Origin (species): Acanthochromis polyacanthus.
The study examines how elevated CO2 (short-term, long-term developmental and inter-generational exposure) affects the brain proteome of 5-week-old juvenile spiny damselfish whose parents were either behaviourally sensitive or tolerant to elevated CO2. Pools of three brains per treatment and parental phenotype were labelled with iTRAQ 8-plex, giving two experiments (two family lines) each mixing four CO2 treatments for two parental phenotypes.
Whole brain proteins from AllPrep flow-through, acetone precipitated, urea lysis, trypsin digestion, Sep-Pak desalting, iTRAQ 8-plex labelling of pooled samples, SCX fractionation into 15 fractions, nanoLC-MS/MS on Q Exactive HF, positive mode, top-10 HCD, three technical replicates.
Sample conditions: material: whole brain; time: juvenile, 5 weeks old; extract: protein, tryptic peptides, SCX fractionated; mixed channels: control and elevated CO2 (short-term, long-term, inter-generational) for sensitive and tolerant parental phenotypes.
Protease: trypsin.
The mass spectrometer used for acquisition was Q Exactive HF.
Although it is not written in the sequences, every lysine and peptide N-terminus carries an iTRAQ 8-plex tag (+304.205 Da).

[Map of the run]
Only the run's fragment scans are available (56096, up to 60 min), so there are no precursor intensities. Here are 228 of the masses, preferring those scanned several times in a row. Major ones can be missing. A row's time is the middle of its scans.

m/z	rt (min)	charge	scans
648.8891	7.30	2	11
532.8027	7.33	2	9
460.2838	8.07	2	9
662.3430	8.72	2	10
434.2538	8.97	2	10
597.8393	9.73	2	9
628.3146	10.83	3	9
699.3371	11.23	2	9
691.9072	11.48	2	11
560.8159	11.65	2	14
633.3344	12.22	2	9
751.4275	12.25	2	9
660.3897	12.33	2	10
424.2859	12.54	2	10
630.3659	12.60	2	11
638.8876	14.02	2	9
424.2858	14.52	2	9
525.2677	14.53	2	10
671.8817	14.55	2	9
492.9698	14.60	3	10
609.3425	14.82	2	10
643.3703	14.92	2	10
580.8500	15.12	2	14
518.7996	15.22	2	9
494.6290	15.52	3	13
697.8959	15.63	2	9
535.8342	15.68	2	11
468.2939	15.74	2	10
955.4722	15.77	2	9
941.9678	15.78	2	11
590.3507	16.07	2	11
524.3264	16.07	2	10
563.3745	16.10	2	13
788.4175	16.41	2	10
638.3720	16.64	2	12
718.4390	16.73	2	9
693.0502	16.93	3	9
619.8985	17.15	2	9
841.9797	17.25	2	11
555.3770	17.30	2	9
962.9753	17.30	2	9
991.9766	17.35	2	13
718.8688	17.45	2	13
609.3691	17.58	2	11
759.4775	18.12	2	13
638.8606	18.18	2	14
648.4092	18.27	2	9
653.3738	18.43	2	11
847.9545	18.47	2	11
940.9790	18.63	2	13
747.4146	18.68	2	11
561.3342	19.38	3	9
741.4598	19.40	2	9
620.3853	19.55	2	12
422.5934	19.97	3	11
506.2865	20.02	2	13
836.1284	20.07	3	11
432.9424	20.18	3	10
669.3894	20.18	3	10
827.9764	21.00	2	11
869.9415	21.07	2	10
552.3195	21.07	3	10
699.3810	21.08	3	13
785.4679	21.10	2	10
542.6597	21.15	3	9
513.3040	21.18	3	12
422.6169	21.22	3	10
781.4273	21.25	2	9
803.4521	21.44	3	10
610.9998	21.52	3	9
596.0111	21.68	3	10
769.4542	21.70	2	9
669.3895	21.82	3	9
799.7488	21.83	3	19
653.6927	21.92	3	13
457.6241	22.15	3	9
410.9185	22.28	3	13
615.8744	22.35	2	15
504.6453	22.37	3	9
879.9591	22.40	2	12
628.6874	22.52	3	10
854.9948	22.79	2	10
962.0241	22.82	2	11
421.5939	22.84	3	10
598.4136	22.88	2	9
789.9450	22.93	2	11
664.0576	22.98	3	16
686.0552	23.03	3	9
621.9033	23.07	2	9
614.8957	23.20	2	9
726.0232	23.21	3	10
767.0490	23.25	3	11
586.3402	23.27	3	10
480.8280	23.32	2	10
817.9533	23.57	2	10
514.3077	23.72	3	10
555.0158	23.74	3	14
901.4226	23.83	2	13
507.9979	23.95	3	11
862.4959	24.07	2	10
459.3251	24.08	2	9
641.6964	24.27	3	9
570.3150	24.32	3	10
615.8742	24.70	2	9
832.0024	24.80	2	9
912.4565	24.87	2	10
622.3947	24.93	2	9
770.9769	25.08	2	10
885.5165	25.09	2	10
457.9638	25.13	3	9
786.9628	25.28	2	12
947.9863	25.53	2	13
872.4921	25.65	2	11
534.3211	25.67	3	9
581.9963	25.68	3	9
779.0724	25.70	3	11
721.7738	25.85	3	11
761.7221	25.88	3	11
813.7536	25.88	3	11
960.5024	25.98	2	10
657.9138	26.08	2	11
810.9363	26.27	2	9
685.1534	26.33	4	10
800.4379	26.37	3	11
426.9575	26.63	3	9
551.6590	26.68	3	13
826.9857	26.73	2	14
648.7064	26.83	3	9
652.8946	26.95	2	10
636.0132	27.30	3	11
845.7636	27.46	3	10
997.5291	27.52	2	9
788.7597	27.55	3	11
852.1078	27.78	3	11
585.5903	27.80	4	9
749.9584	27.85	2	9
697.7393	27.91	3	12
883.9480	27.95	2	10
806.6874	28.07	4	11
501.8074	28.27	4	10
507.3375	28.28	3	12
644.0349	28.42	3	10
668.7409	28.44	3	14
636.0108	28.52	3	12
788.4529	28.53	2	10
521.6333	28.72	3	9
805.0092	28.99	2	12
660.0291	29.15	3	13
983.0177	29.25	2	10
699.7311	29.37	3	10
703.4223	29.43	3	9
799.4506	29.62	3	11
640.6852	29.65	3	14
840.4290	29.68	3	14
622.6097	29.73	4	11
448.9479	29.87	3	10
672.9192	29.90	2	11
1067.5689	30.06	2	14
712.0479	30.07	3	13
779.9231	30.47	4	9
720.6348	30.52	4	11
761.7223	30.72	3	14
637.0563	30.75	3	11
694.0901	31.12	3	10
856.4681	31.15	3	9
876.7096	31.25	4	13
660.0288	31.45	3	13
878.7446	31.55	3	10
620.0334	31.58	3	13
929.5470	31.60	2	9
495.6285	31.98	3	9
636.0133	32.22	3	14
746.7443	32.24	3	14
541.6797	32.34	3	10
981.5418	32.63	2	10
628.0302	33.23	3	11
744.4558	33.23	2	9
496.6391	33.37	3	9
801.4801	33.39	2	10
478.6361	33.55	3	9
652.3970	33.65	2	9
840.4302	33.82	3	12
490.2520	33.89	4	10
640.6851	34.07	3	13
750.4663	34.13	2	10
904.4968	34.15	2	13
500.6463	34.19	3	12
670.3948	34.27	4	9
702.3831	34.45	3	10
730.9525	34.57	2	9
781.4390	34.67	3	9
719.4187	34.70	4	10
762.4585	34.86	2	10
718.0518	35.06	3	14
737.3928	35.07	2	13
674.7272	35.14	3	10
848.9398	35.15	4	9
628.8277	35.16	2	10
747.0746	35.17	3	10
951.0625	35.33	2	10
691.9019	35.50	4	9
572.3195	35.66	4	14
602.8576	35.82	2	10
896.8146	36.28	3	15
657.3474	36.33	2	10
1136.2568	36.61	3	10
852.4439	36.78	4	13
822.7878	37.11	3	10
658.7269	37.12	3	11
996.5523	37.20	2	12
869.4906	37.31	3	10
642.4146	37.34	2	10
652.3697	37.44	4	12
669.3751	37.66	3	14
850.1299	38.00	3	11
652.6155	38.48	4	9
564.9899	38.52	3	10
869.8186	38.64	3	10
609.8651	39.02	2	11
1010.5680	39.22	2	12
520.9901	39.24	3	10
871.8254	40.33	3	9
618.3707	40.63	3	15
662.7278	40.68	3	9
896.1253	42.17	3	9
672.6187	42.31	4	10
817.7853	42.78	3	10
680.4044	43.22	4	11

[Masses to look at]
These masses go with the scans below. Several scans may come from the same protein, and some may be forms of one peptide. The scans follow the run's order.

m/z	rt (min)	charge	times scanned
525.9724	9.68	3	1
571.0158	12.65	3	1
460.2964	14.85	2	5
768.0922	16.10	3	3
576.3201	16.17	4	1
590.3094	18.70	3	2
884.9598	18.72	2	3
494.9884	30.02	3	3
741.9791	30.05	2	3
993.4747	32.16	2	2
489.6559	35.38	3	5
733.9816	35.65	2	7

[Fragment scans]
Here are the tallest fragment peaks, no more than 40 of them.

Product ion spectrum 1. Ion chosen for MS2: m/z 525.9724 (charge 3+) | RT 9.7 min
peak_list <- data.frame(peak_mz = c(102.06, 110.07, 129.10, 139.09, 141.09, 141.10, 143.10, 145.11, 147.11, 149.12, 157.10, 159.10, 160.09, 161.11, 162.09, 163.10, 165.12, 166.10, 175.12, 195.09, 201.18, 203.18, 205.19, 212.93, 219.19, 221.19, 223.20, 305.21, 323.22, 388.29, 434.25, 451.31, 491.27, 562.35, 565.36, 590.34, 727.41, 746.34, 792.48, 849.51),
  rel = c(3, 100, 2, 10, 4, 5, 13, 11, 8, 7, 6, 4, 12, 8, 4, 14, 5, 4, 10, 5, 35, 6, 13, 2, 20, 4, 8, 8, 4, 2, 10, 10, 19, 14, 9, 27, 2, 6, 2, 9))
First choice: EGVHGGGLNK (prob. 0.99)
Source protein: Profilin (A0A3Q1GJA8)
Interpreted peaks: 102.06 = E immonium, 110.07 = H immonium, 129.10 = internal GV-CO, 157.10 = internal GV, 195.09 = internal HG, 434.25 = b1, 451.31 = y1, 491.27 = b2, 562.35 = a3, 565.36 = y2, 590.34 = b3, 727.41 = b4, 792.48 = y5, 849.51 = y6

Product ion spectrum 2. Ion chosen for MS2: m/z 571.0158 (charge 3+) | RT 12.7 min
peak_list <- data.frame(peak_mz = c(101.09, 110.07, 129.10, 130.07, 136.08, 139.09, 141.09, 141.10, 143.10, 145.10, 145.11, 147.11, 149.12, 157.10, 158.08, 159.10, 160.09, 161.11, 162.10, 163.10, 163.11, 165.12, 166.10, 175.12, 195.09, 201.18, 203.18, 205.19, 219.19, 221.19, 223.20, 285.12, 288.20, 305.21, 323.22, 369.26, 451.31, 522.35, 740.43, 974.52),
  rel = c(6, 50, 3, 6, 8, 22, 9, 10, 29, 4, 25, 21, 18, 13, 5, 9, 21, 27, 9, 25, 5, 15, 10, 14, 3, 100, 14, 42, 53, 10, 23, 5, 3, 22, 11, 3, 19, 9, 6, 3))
First choice: KAYSMAK (prob. 0.90)
Source protein: Profilin (A0A3Q1GJA8)
Interpreted peaks: 136.08 = Y immonium, 305.21 = tag ion, 369.26 = b1++, 451.31 = y1, 522.35 = y2, 740.43 = y4, 974.52 = y6

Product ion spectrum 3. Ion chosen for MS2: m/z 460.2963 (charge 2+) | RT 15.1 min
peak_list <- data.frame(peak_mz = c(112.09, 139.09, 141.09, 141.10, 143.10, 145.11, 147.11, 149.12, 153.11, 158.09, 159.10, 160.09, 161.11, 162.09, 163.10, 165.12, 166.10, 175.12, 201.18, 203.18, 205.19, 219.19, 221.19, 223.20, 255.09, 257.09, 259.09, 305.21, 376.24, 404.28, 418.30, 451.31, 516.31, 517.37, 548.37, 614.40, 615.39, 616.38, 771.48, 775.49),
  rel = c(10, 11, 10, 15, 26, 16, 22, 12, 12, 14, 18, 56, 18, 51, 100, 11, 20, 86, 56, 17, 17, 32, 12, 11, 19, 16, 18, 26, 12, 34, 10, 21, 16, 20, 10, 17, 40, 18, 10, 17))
First choice: unassigned

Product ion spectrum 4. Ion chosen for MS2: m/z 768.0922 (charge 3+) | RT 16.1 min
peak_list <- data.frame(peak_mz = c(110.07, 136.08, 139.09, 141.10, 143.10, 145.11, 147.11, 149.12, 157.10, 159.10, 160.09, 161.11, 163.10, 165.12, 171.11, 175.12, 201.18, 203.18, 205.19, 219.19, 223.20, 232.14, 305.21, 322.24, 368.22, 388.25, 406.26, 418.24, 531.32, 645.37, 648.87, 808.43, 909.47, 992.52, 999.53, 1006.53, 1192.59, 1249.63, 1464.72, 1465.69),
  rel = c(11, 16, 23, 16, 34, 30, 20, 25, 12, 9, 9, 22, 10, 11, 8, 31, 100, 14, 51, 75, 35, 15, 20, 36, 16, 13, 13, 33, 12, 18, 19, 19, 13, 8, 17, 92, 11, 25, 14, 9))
First choice: TKSQGGEPTYNISVGR (prob. 0.99)
Source protein: Profilin (A0A3Q1GJA8)
Interpreted peaks: 136.08 = Y immonium, 175.12 = y1, 232.14 = y2, 406.26 = b1, 418.24 = y4, 531.32 = y5, 645.37 = y6, 648.87 = b7++, 808.43 = y7, 909.47 = y8, 1006.53 = y9, 1192.59 = y11, 1249.63 = y12, 1464.72 = y14

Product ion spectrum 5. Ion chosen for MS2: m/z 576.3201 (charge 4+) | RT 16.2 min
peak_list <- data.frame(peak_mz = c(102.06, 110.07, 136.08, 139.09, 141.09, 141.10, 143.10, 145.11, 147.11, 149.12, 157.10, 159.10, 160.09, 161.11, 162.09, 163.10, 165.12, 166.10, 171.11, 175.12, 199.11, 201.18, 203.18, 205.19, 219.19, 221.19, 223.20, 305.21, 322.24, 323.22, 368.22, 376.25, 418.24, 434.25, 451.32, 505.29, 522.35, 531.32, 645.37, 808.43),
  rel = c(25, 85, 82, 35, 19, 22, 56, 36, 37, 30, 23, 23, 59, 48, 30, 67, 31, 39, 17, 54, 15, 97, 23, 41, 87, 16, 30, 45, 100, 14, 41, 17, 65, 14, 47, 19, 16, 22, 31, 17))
Same neutral mass as scan 4, at another charge and at about the same time. The peaks in common include that scan's y1, y4, y5, y6 and y7.
First choice: TKSQGGEPTYNISVGR (prob. 0.90)
Source protein: Profilin (A0A3Q1GJA8)
Interpreted peaks: 102.06 = E immonium, 136.08 = Y immonium, 175.12 = y1, 305.21 = tag ion, 418.24 = y4, 531.32 = y5, 645.37 = y6, 808.43 = y7

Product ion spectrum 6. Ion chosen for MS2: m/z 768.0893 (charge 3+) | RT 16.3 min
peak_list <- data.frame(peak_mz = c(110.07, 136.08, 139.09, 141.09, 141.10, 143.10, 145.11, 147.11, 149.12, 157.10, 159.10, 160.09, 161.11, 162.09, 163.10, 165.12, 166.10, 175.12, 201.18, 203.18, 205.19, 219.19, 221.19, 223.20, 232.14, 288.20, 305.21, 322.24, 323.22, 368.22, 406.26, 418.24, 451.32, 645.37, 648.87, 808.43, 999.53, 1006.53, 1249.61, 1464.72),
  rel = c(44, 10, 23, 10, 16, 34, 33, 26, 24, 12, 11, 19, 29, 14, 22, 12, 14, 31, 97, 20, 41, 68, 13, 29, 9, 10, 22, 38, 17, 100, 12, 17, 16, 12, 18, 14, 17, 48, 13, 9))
The same neutral mass as scan 5, at another charge and at about the same time. Shared peaks include scan 5's y1, y4, y6 and y7.
First choice: TKSQGGEPTYNISVGR (prob. 0.99)
Source protein: Profilin (A0A3Q1GJA8)
Interpreted peaks: 136.08 = Y immonium, 175.12 = y1, 232.14 = y2, 305.21 = tag ion, 406.26 = b1, 418.24 = y4, 645.37 = y6, 648.87 = b7++, 808.43 = y7, 1006.53 = y9, 1249.61 = y12, 1464.72 = y14

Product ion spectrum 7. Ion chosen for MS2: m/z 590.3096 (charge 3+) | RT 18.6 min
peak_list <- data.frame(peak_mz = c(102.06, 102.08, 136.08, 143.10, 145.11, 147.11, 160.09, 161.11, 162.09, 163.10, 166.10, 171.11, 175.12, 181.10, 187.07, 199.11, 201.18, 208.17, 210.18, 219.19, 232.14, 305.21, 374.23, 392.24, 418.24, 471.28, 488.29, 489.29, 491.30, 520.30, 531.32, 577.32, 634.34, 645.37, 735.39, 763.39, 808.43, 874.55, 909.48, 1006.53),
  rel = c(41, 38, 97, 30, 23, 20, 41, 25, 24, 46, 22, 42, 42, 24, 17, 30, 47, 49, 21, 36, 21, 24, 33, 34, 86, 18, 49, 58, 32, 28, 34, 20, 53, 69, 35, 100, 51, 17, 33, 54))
Against scan 6, the neutral mass is about 533.34 Da lighter. Recurring here: that scan's y1, y2, y4, y6, y7 and y9.
First choice: SQGGEPTYNISVGR (prob. 0.99)
Source protein: Profilin (A0A3Q1GJA8)
Interpreted peaks: 102.06 = E immonium, 136.08 = Y immonium, 171.11 = internal PT-CO, 175.12 = y1, 181.10 = internal PT-H2O, 187.07 = internal GE, 199.11 = internal PT, 232.14 = y2, 305.21 = tag ion, 392.24 = b1, 418.24 = y4, 520.30 = b2, 531.32 = y5, 577.32 = b3, 634.34 = b4, 645.37 = y6, 735.39 = a5, 763.39 = b5, 808.43 = y7, 909.48 = y8, 1006.53 = y9

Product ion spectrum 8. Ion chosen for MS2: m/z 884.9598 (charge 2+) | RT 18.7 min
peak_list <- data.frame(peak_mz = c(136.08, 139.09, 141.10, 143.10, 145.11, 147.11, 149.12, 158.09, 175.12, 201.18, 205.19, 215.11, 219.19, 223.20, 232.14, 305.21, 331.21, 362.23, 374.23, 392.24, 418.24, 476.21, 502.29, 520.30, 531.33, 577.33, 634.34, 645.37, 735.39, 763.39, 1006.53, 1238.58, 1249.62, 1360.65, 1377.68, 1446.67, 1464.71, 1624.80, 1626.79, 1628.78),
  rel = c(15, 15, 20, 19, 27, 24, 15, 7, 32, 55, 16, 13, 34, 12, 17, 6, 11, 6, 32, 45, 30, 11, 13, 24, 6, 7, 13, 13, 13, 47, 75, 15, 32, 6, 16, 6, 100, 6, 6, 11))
Same neutral mass as scan 7, at another charge and at about the same time. Shared peaks include that scan's b4, b5, y1, y2, y4, y5, y6 and y9.
First choice: SQGGEPTYNISVGR (prob. 0.99)
Source protein: Profilin (A0A3Q1GJA8)
Interpreted peaks: 136.08 = Y immonium, 158.09 = y1-NH3, 175.12 = y1, 215.11 = y2-NH3, 232.14 = y2, 331.21 = y3, 392.24 = b1, 418.24 = y4, 476.21 = internal PTYN, 502.29 = b2-H2O, 520.30 = b2, 531.33 = y5, 577.33 = b3, 634.34 = b4, 645.37 = y6, 735.39 = a5, 763.39 = b5, 1006.53 = y9, 1238.58 = b9, 1249.62 = y12, 1360.65 = y13-NH3, 1377.68 = y13

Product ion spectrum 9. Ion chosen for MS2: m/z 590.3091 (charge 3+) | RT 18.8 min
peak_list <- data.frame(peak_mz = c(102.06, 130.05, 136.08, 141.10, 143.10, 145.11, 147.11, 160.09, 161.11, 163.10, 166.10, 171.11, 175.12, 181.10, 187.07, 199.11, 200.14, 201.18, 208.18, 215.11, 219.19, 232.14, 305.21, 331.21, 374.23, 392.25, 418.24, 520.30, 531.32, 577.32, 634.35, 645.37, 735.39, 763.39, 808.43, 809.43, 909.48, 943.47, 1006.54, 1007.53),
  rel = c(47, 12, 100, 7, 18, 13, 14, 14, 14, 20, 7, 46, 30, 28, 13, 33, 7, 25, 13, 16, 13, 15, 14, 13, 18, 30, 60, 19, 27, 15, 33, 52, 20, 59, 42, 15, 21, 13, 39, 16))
Same neutral mass as scan 8, in a different charge state and at about the same time. Recurring here: scan 8's b5, y1, y2, y3, y4, y5, y6 and y9.
First choice: SQGGEPTYNISVGR (prob. 0.99)
Source protein: Profilin (A0A3Q1GJA8)
Interpreted peaks: 102.06 = E immonium, 136.08 = Y immonium, 171.11 = internal PT-CO, 175.12 = y1, 181.10 = internal PT-H2O, 187.07 = internal GE, 199.11 = internal PT, 215.11 = y2-NH3, 232.14 = y2, 331.21 = y3, 392.25 = b1, 418.24 = y4, 520.30 = b2, 531.32 = y5, 577.32 = b3, 634.35 = b4, 645.37 = y6, 735.39 = a5, 763.39 = b5, 808.43 = y7, 909.48 = y8, 943.47 = b7-H2O, 1006.54 = y9

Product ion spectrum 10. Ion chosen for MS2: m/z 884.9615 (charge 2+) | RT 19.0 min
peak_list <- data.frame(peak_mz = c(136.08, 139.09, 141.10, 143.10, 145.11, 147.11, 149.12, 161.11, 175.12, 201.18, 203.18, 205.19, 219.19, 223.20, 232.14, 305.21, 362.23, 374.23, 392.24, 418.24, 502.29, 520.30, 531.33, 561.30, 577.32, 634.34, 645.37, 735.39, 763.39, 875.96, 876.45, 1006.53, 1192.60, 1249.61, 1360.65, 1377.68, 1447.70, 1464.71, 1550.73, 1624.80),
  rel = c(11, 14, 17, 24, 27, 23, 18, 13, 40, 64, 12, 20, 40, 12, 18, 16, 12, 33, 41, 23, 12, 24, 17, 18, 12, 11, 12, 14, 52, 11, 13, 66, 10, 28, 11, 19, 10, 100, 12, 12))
The same neutral mass as scan 7, at another charge and at about the same time. Recurring here: scan 7's b4, b5, y1, y2, y4, y5, y6 and y9.
First choice: SQGGEPTYNISVGR (prob. 0.99)
Source protein: Profilin (A0A3Q1GJA8)
Interpreted peaks: 136.08 = Y immonium, 175.12 = y1, 232.14 = y2, 305.21 = tag ion, 392.24 = b1, 418.24 = y4, 502.29 = b2-H2O, 520.30 = b2, 531.33 = y5, 577.32 = b3, 634.34 = b4, 645.37 = y6, 735.39 = a5, 763.39 = b5, 875.96 = precursor-H2O++, 876.45 = precursor-NH3++, 1006.53 = y9, 1192.60 = y11, 1249.61 = y12, 1360.65 = y13-NH3, 1377.68 = y13

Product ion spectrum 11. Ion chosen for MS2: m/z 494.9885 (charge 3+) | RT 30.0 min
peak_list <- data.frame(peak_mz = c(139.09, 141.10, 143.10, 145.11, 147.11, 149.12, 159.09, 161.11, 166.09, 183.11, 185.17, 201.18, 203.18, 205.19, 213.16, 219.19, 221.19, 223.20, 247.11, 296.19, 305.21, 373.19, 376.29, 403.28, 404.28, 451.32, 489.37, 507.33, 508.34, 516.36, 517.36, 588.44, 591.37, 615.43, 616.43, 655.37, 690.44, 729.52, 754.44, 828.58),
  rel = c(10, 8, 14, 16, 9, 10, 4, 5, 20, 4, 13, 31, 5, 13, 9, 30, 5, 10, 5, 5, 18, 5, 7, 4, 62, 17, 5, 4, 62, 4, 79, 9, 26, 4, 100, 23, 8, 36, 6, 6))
First choice: VLVLVM[Oxidation]GK (prob. 0.99)
Source protein: Profilin (A0A3Q1GJA8)
Interpreted peaks: 185.17 = internal LV-CO, 213.16 = internal LV, 247.11 = internal VM[Oxidation], 305.21 = tag ion, 376.29 = a1, 404.28 = b1, 451.32 = y1, 489.37 = a2, 508.34 = y2, 517.36 = b2, 588.44 = a3, 591.37 = y3-CH4SO, 616.43 = b3, 655.37 = y3, 690.44 = y4-CH4SO, 729.52 = b4, 754.44 = y4, 828.58 = b5

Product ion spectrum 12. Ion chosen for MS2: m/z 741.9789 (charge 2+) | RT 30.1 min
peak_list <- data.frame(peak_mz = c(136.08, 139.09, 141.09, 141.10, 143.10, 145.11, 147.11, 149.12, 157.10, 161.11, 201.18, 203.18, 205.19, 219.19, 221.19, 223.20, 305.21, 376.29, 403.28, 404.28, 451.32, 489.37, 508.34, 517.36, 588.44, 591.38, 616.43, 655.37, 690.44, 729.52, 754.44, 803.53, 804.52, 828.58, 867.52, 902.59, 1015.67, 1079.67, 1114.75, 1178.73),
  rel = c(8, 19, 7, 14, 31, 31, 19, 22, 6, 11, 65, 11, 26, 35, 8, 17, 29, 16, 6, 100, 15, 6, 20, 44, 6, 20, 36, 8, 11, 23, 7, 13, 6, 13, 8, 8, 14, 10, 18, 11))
Same neutral mass as scan 11, at another charge and at about the same time. Shared peaks include that scan's b2, b3, b4, b5, y1, y2, y3 and y4.
First choice: VLVLVM[Oxidation]GK (prob. 0.99)
Source protein: Profilin (A0A3Q1GJA8)
Interpreted peaks: 305.21 = tag ion, 376.29 = a1, 404.28 = b1, 451.32 = y1, 489.37 = a2, 508.34 = y2, 517.36 = b2, 588.44 = a3, 591.38 = y3-CH4SO, 616.43 = b3, 655.37 = y3, 690.44 = y4-CH4SO, 729.52 = b4, 754.44 = y4, 803.53 = y5-CH4SO, 828.58 = b5, 867.52 = y5, 902.59 = y6-CH4SO, 1015.67 = y7-CH4SO, 1079.67 = y7

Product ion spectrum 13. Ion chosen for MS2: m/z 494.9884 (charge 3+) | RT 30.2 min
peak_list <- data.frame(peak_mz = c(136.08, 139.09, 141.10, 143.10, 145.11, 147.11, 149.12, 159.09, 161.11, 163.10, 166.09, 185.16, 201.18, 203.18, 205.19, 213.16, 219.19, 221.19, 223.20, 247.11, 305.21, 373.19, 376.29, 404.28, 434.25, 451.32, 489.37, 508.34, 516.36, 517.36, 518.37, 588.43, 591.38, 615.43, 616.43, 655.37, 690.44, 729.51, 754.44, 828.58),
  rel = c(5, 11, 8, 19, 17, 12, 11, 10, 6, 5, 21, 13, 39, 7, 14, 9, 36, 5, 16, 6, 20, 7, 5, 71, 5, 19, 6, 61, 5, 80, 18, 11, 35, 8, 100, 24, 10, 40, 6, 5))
Same neutral mass as scan 12, in a different charge state and at about the same time. Recurring here: that scan's b2, b3, b4, b5, y1, y2, y3 and y4.
First choice: VLVLVM[Oxidation]GK (prob. 0.99)
Source protein: Profilin (A0A3Q1GJA8)
Interpreted peaks: 185.16 = internal LV-CO, 213.16 = internal LV, 247.11 = internal VM[Oxidation], 305.21 = tag ion, 376.29 = a1, 404.28 = b1, 451.32 = y1, 489.37 = a2, 508.34 = y2, 517.36 = b2, 588.43 = a3, 591.38 = y3-CH4SO, 616.43 = b3, 655.37 = y3, 690.44 = y4-CH4SO, 729.51 = b4, 754.44 = y4, 828.58 = b5

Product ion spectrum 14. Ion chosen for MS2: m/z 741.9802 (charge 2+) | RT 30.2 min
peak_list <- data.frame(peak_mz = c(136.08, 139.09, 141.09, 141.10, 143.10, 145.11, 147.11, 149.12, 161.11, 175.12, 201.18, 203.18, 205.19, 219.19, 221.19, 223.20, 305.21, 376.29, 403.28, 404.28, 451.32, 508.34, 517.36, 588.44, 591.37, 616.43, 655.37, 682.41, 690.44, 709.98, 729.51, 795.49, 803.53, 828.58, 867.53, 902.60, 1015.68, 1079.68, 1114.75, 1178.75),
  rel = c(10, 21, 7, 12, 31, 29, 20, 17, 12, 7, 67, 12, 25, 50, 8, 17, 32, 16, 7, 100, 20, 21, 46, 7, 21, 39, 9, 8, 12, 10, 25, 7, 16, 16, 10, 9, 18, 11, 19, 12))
Same neutral mass as scan 11, in a different charge state and at about the same time. Recurring here: scan 11's b1, b2, b3, b4, b5, y1, y2 and y3.
First choice: VLVLVM[Oxidation]GK (prob. 0.99)
Source protein: Profilin (A0A3Q1GJA8)
Interpreted peaks: 305.21 = tag ion, 376.29 = a1, 404.28 = b1, 451.32 = y1, 508.34 = y2, 517.36 = b2, 588.44 = a3, 591.37 = y3-CH4SO, 616.43 = b3, 655.37 = y3, 690.44 = y4-CH4SO, 709.98 = precursor-CH4SO++, 729.51 = b4, 803.53 = y5-CH4SO, 828.58 = b5, 867.53 = y5, 902.60 = y6-CH4SO, 1015.68 = y7-CH4SO, 1079.68 = y7

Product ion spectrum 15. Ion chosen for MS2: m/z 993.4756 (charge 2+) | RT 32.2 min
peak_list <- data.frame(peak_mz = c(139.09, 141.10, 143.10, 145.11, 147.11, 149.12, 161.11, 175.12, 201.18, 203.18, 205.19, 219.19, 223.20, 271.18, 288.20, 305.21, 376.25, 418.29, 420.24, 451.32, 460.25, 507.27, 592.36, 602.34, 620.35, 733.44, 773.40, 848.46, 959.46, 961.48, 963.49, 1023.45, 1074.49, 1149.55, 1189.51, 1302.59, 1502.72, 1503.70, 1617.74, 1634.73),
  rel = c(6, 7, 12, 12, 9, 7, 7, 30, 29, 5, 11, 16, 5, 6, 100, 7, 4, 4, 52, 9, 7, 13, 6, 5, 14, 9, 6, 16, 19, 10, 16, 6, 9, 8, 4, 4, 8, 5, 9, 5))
First choice: DSLLDDGEWTM[Oxidation]DIR (prob. 0.98)
Source protein: Profilin (A0A3Q1GJA8)
Interpreted peaks: 175.12 = y1, 271.18 = y2-NH3, 288.20 = y2, 305.21 = tag ion, 420.24 = b1, 507.27 = b2, 592.36 = a3, 602.34 = b3-H2O, 620.35 = b3, 733.44 = b4, 773.40 = y6-CH4SO, 848.46 = b5, 959.46 = y8-CH4SO, 961.48 = precursor-CH4SO++, 963.49 = b6, 1023.45 = y8, 1074.49 = y9-CH4SO, 1149.55 = b8, 1189.51 = y10-CH4SO, 1302.59 = y11-CH4SO

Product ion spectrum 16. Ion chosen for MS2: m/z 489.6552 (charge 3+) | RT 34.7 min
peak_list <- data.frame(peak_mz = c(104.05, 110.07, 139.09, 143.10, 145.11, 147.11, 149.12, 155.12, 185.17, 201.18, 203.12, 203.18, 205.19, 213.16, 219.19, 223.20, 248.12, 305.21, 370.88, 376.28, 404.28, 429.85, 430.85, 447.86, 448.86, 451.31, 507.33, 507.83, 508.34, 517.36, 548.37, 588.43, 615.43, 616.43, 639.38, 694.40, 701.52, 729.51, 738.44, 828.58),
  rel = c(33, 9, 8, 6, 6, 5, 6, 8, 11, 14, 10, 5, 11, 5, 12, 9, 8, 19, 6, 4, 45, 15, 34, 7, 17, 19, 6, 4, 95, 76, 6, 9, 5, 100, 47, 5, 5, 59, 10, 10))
Relative to scan 12, the neutral mass is about 16.00 Da lighter. Recurring here: scan 12's b1, b2, b3, b4, b5, y1 and y2. Moved by the same mass: that scan's y3 to 639.38, y4 to 738.44.
First choice: VLVLVMGK (prob. 0.99)
Source protein: Profilin (A0A3Q1GJA8)
Interpreted peaks: 104.05 = M immonium, 185.17 = internal LV-CO, 213.16 = internal LV, 305.21 = tag ion, 376.28 = a1, 404.28 = b1, 451.31 = y1, 508.34 = y2, 517.36 = b2, 588.43 = a3, 616.43 = b3, 639.38 = y3, 701.52 = a4, 729.51 = b4, 738.44 = y4, 828.58 = b5

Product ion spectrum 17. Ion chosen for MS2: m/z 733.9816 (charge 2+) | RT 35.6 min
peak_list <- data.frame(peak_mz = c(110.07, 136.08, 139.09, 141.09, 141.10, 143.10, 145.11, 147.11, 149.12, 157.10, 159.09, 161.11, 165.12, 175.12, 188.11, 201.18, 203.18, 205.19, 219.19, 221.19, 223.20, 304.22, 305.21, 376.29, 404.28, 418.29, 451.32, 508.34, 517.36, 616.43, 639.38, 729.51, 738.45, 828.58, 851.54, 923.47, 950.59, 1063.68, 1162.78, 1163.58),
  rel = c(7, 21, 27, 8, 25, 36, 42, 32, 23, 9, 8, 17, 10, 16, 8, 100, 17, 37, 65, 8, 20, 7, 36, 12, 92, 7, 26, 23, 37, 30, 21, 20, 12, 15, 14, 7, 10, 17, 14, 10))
The same neutral mass as scan 16, at another charge. The peaks in common include scan 16's b2, b3, b4, b5, y1, y2, y3 and y4.
First choice: VLVLVMGK (prob. 0.99)
Source protein: Profilin (A0A3Q1GJA8)
Interpreted peaks: 305.21 = tag ion, 376.29 = a1, 404.28 = b1, 451.32 = y1, 508.34 = y2, 517.36 = b2, 616.43 = b3, 639.38 = y3, 729.51 = b4, 738.45 = y4, 828.58 = b5, 851.54 = y5, 950.59 = y6, 1063.68 = y7

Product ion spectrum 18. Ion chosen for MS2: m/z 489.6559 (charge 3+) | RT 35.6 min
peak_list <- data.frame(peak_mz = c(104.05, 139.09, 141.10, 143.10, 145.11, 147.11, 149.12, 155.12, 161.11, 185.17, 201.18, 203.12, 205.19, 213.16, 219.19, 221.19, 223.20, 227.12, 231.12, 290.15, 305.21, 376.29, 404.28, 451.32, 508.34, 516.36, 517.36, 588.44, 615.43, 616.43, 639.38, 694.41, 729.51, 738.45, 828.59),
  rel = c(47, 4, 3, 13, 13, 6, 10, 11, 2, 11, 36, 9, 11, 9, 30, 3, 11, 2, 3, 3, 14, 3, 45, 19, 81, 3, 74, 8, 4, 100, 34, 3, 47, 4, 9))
The same precursor as scan 16. Recurring here: scan 16's b2, b3, b4, b5, y1, y2, y3 and y4.
First choice: VLVLVMGK (prob. 0.99)
Source protein: Profilin (A0A3Q1GJA8)
Interpreted peaks: 104.05 = M immonium, 185.17 = internal LV-CO, 203.12 = internal VM-CO, 213.16 = internal LV, 231.12 = internal VM, 305.21 = tag ion, 376.29 = a1, 404.28 = b1, 451.32 = y1, 508.34 = y2, 517.36 = b2, 588.44 = a3, 616.43 = b3, 639.38 = y3, 729.51 = b4, 738.45 = y4, 828.59 = b5

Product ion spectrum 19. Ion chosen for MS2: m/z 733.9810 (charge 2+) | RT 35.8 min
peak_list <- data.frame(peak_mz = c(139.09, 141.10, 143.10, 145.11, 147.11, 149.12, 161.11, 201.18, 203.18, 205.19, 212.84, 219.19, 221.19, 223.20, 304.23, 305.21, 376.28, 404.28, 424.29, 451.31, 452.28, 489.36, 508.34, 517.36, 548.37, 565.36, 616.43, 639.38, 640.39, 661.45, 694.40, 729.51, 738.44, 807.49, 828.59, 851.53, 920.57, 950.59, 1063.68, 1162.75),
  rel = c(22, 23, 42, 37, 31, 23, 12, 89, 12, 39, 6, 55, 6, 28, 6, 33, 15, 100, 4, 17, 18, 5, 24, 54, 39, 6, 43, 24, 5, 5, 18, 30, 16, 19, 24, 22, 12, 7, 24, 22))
Same precursor as scan 17 and at about the same time. The peaks in common include scan 17's b5, y1, y2, y3, y4, y5, y6 and y7.
First choice: VLVLVMGK (prob. 0.99)
Source protein: Profilin (A0A3Q1GJA8)
Interpreted peaks: 305.21 = tag ion, 376.28 = a1, 404.28 = b1, 451.31 = y1, 489.36 = a2, 508.34 = y2, 517.36 = b2, 616.43 = b3, 639.38 = y3, 729.51 = b4, 738.44 = y4, 828.59 = b5, 851.53 = y5, 950.59 = y6, 1063.68 = y7

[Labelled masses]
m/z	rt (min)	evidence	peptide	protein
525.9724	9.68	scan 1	EGVHGGGLNK	Profilin (A0A3Q1GJA8)
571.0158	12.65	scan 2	KAYSMAK	Profilin (A0A3Q1GJA8)
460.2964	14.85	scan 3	not assigned	-
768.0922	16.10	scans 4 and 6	TKSQGGEPTYNISVGR	Profilin (A0A3Q1GJA8)
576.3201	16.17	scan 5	TKSQGGEPTYNISVGR	Profilin (A0A3Q1GJA8)
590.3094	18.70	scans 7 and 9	SQGGEPTYNISVGR	Profilin (A0A3Q1GJA8)
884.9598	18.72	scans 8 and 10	SQGGEPTYNISVGR	Profilin (A0A3Q1GJA8)
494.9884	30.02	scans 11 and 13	VLVLVM[Oxidation]GK	Profilin (A0A3Q1GJA8)
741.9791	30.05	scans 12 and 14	VLVLVM[Oxidation]GK	Profilin (A0A3Q1GJA8)
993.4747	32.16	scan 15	DSLLDDGEWTM[Oxidation]DIR	Profilin (A0A3Q1GJA8)
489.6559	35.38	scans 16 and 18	VLVLVMGK	Profilin (A0A3Q1GJA8)
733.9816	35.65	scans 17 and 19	VLVLVMGK	Profilin (A0A3Q1GJA8)

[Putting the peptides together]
- Scans 1, 2, 4, 5, 6, 7, 8, 9, 10, 11, 12, 13, 14, 15, 16, 17, 18 and 19: 6 peptides of Profilin (A0A3Q1GJA8). These scans cover residues 75-104 and 108-132 of its 139 residues.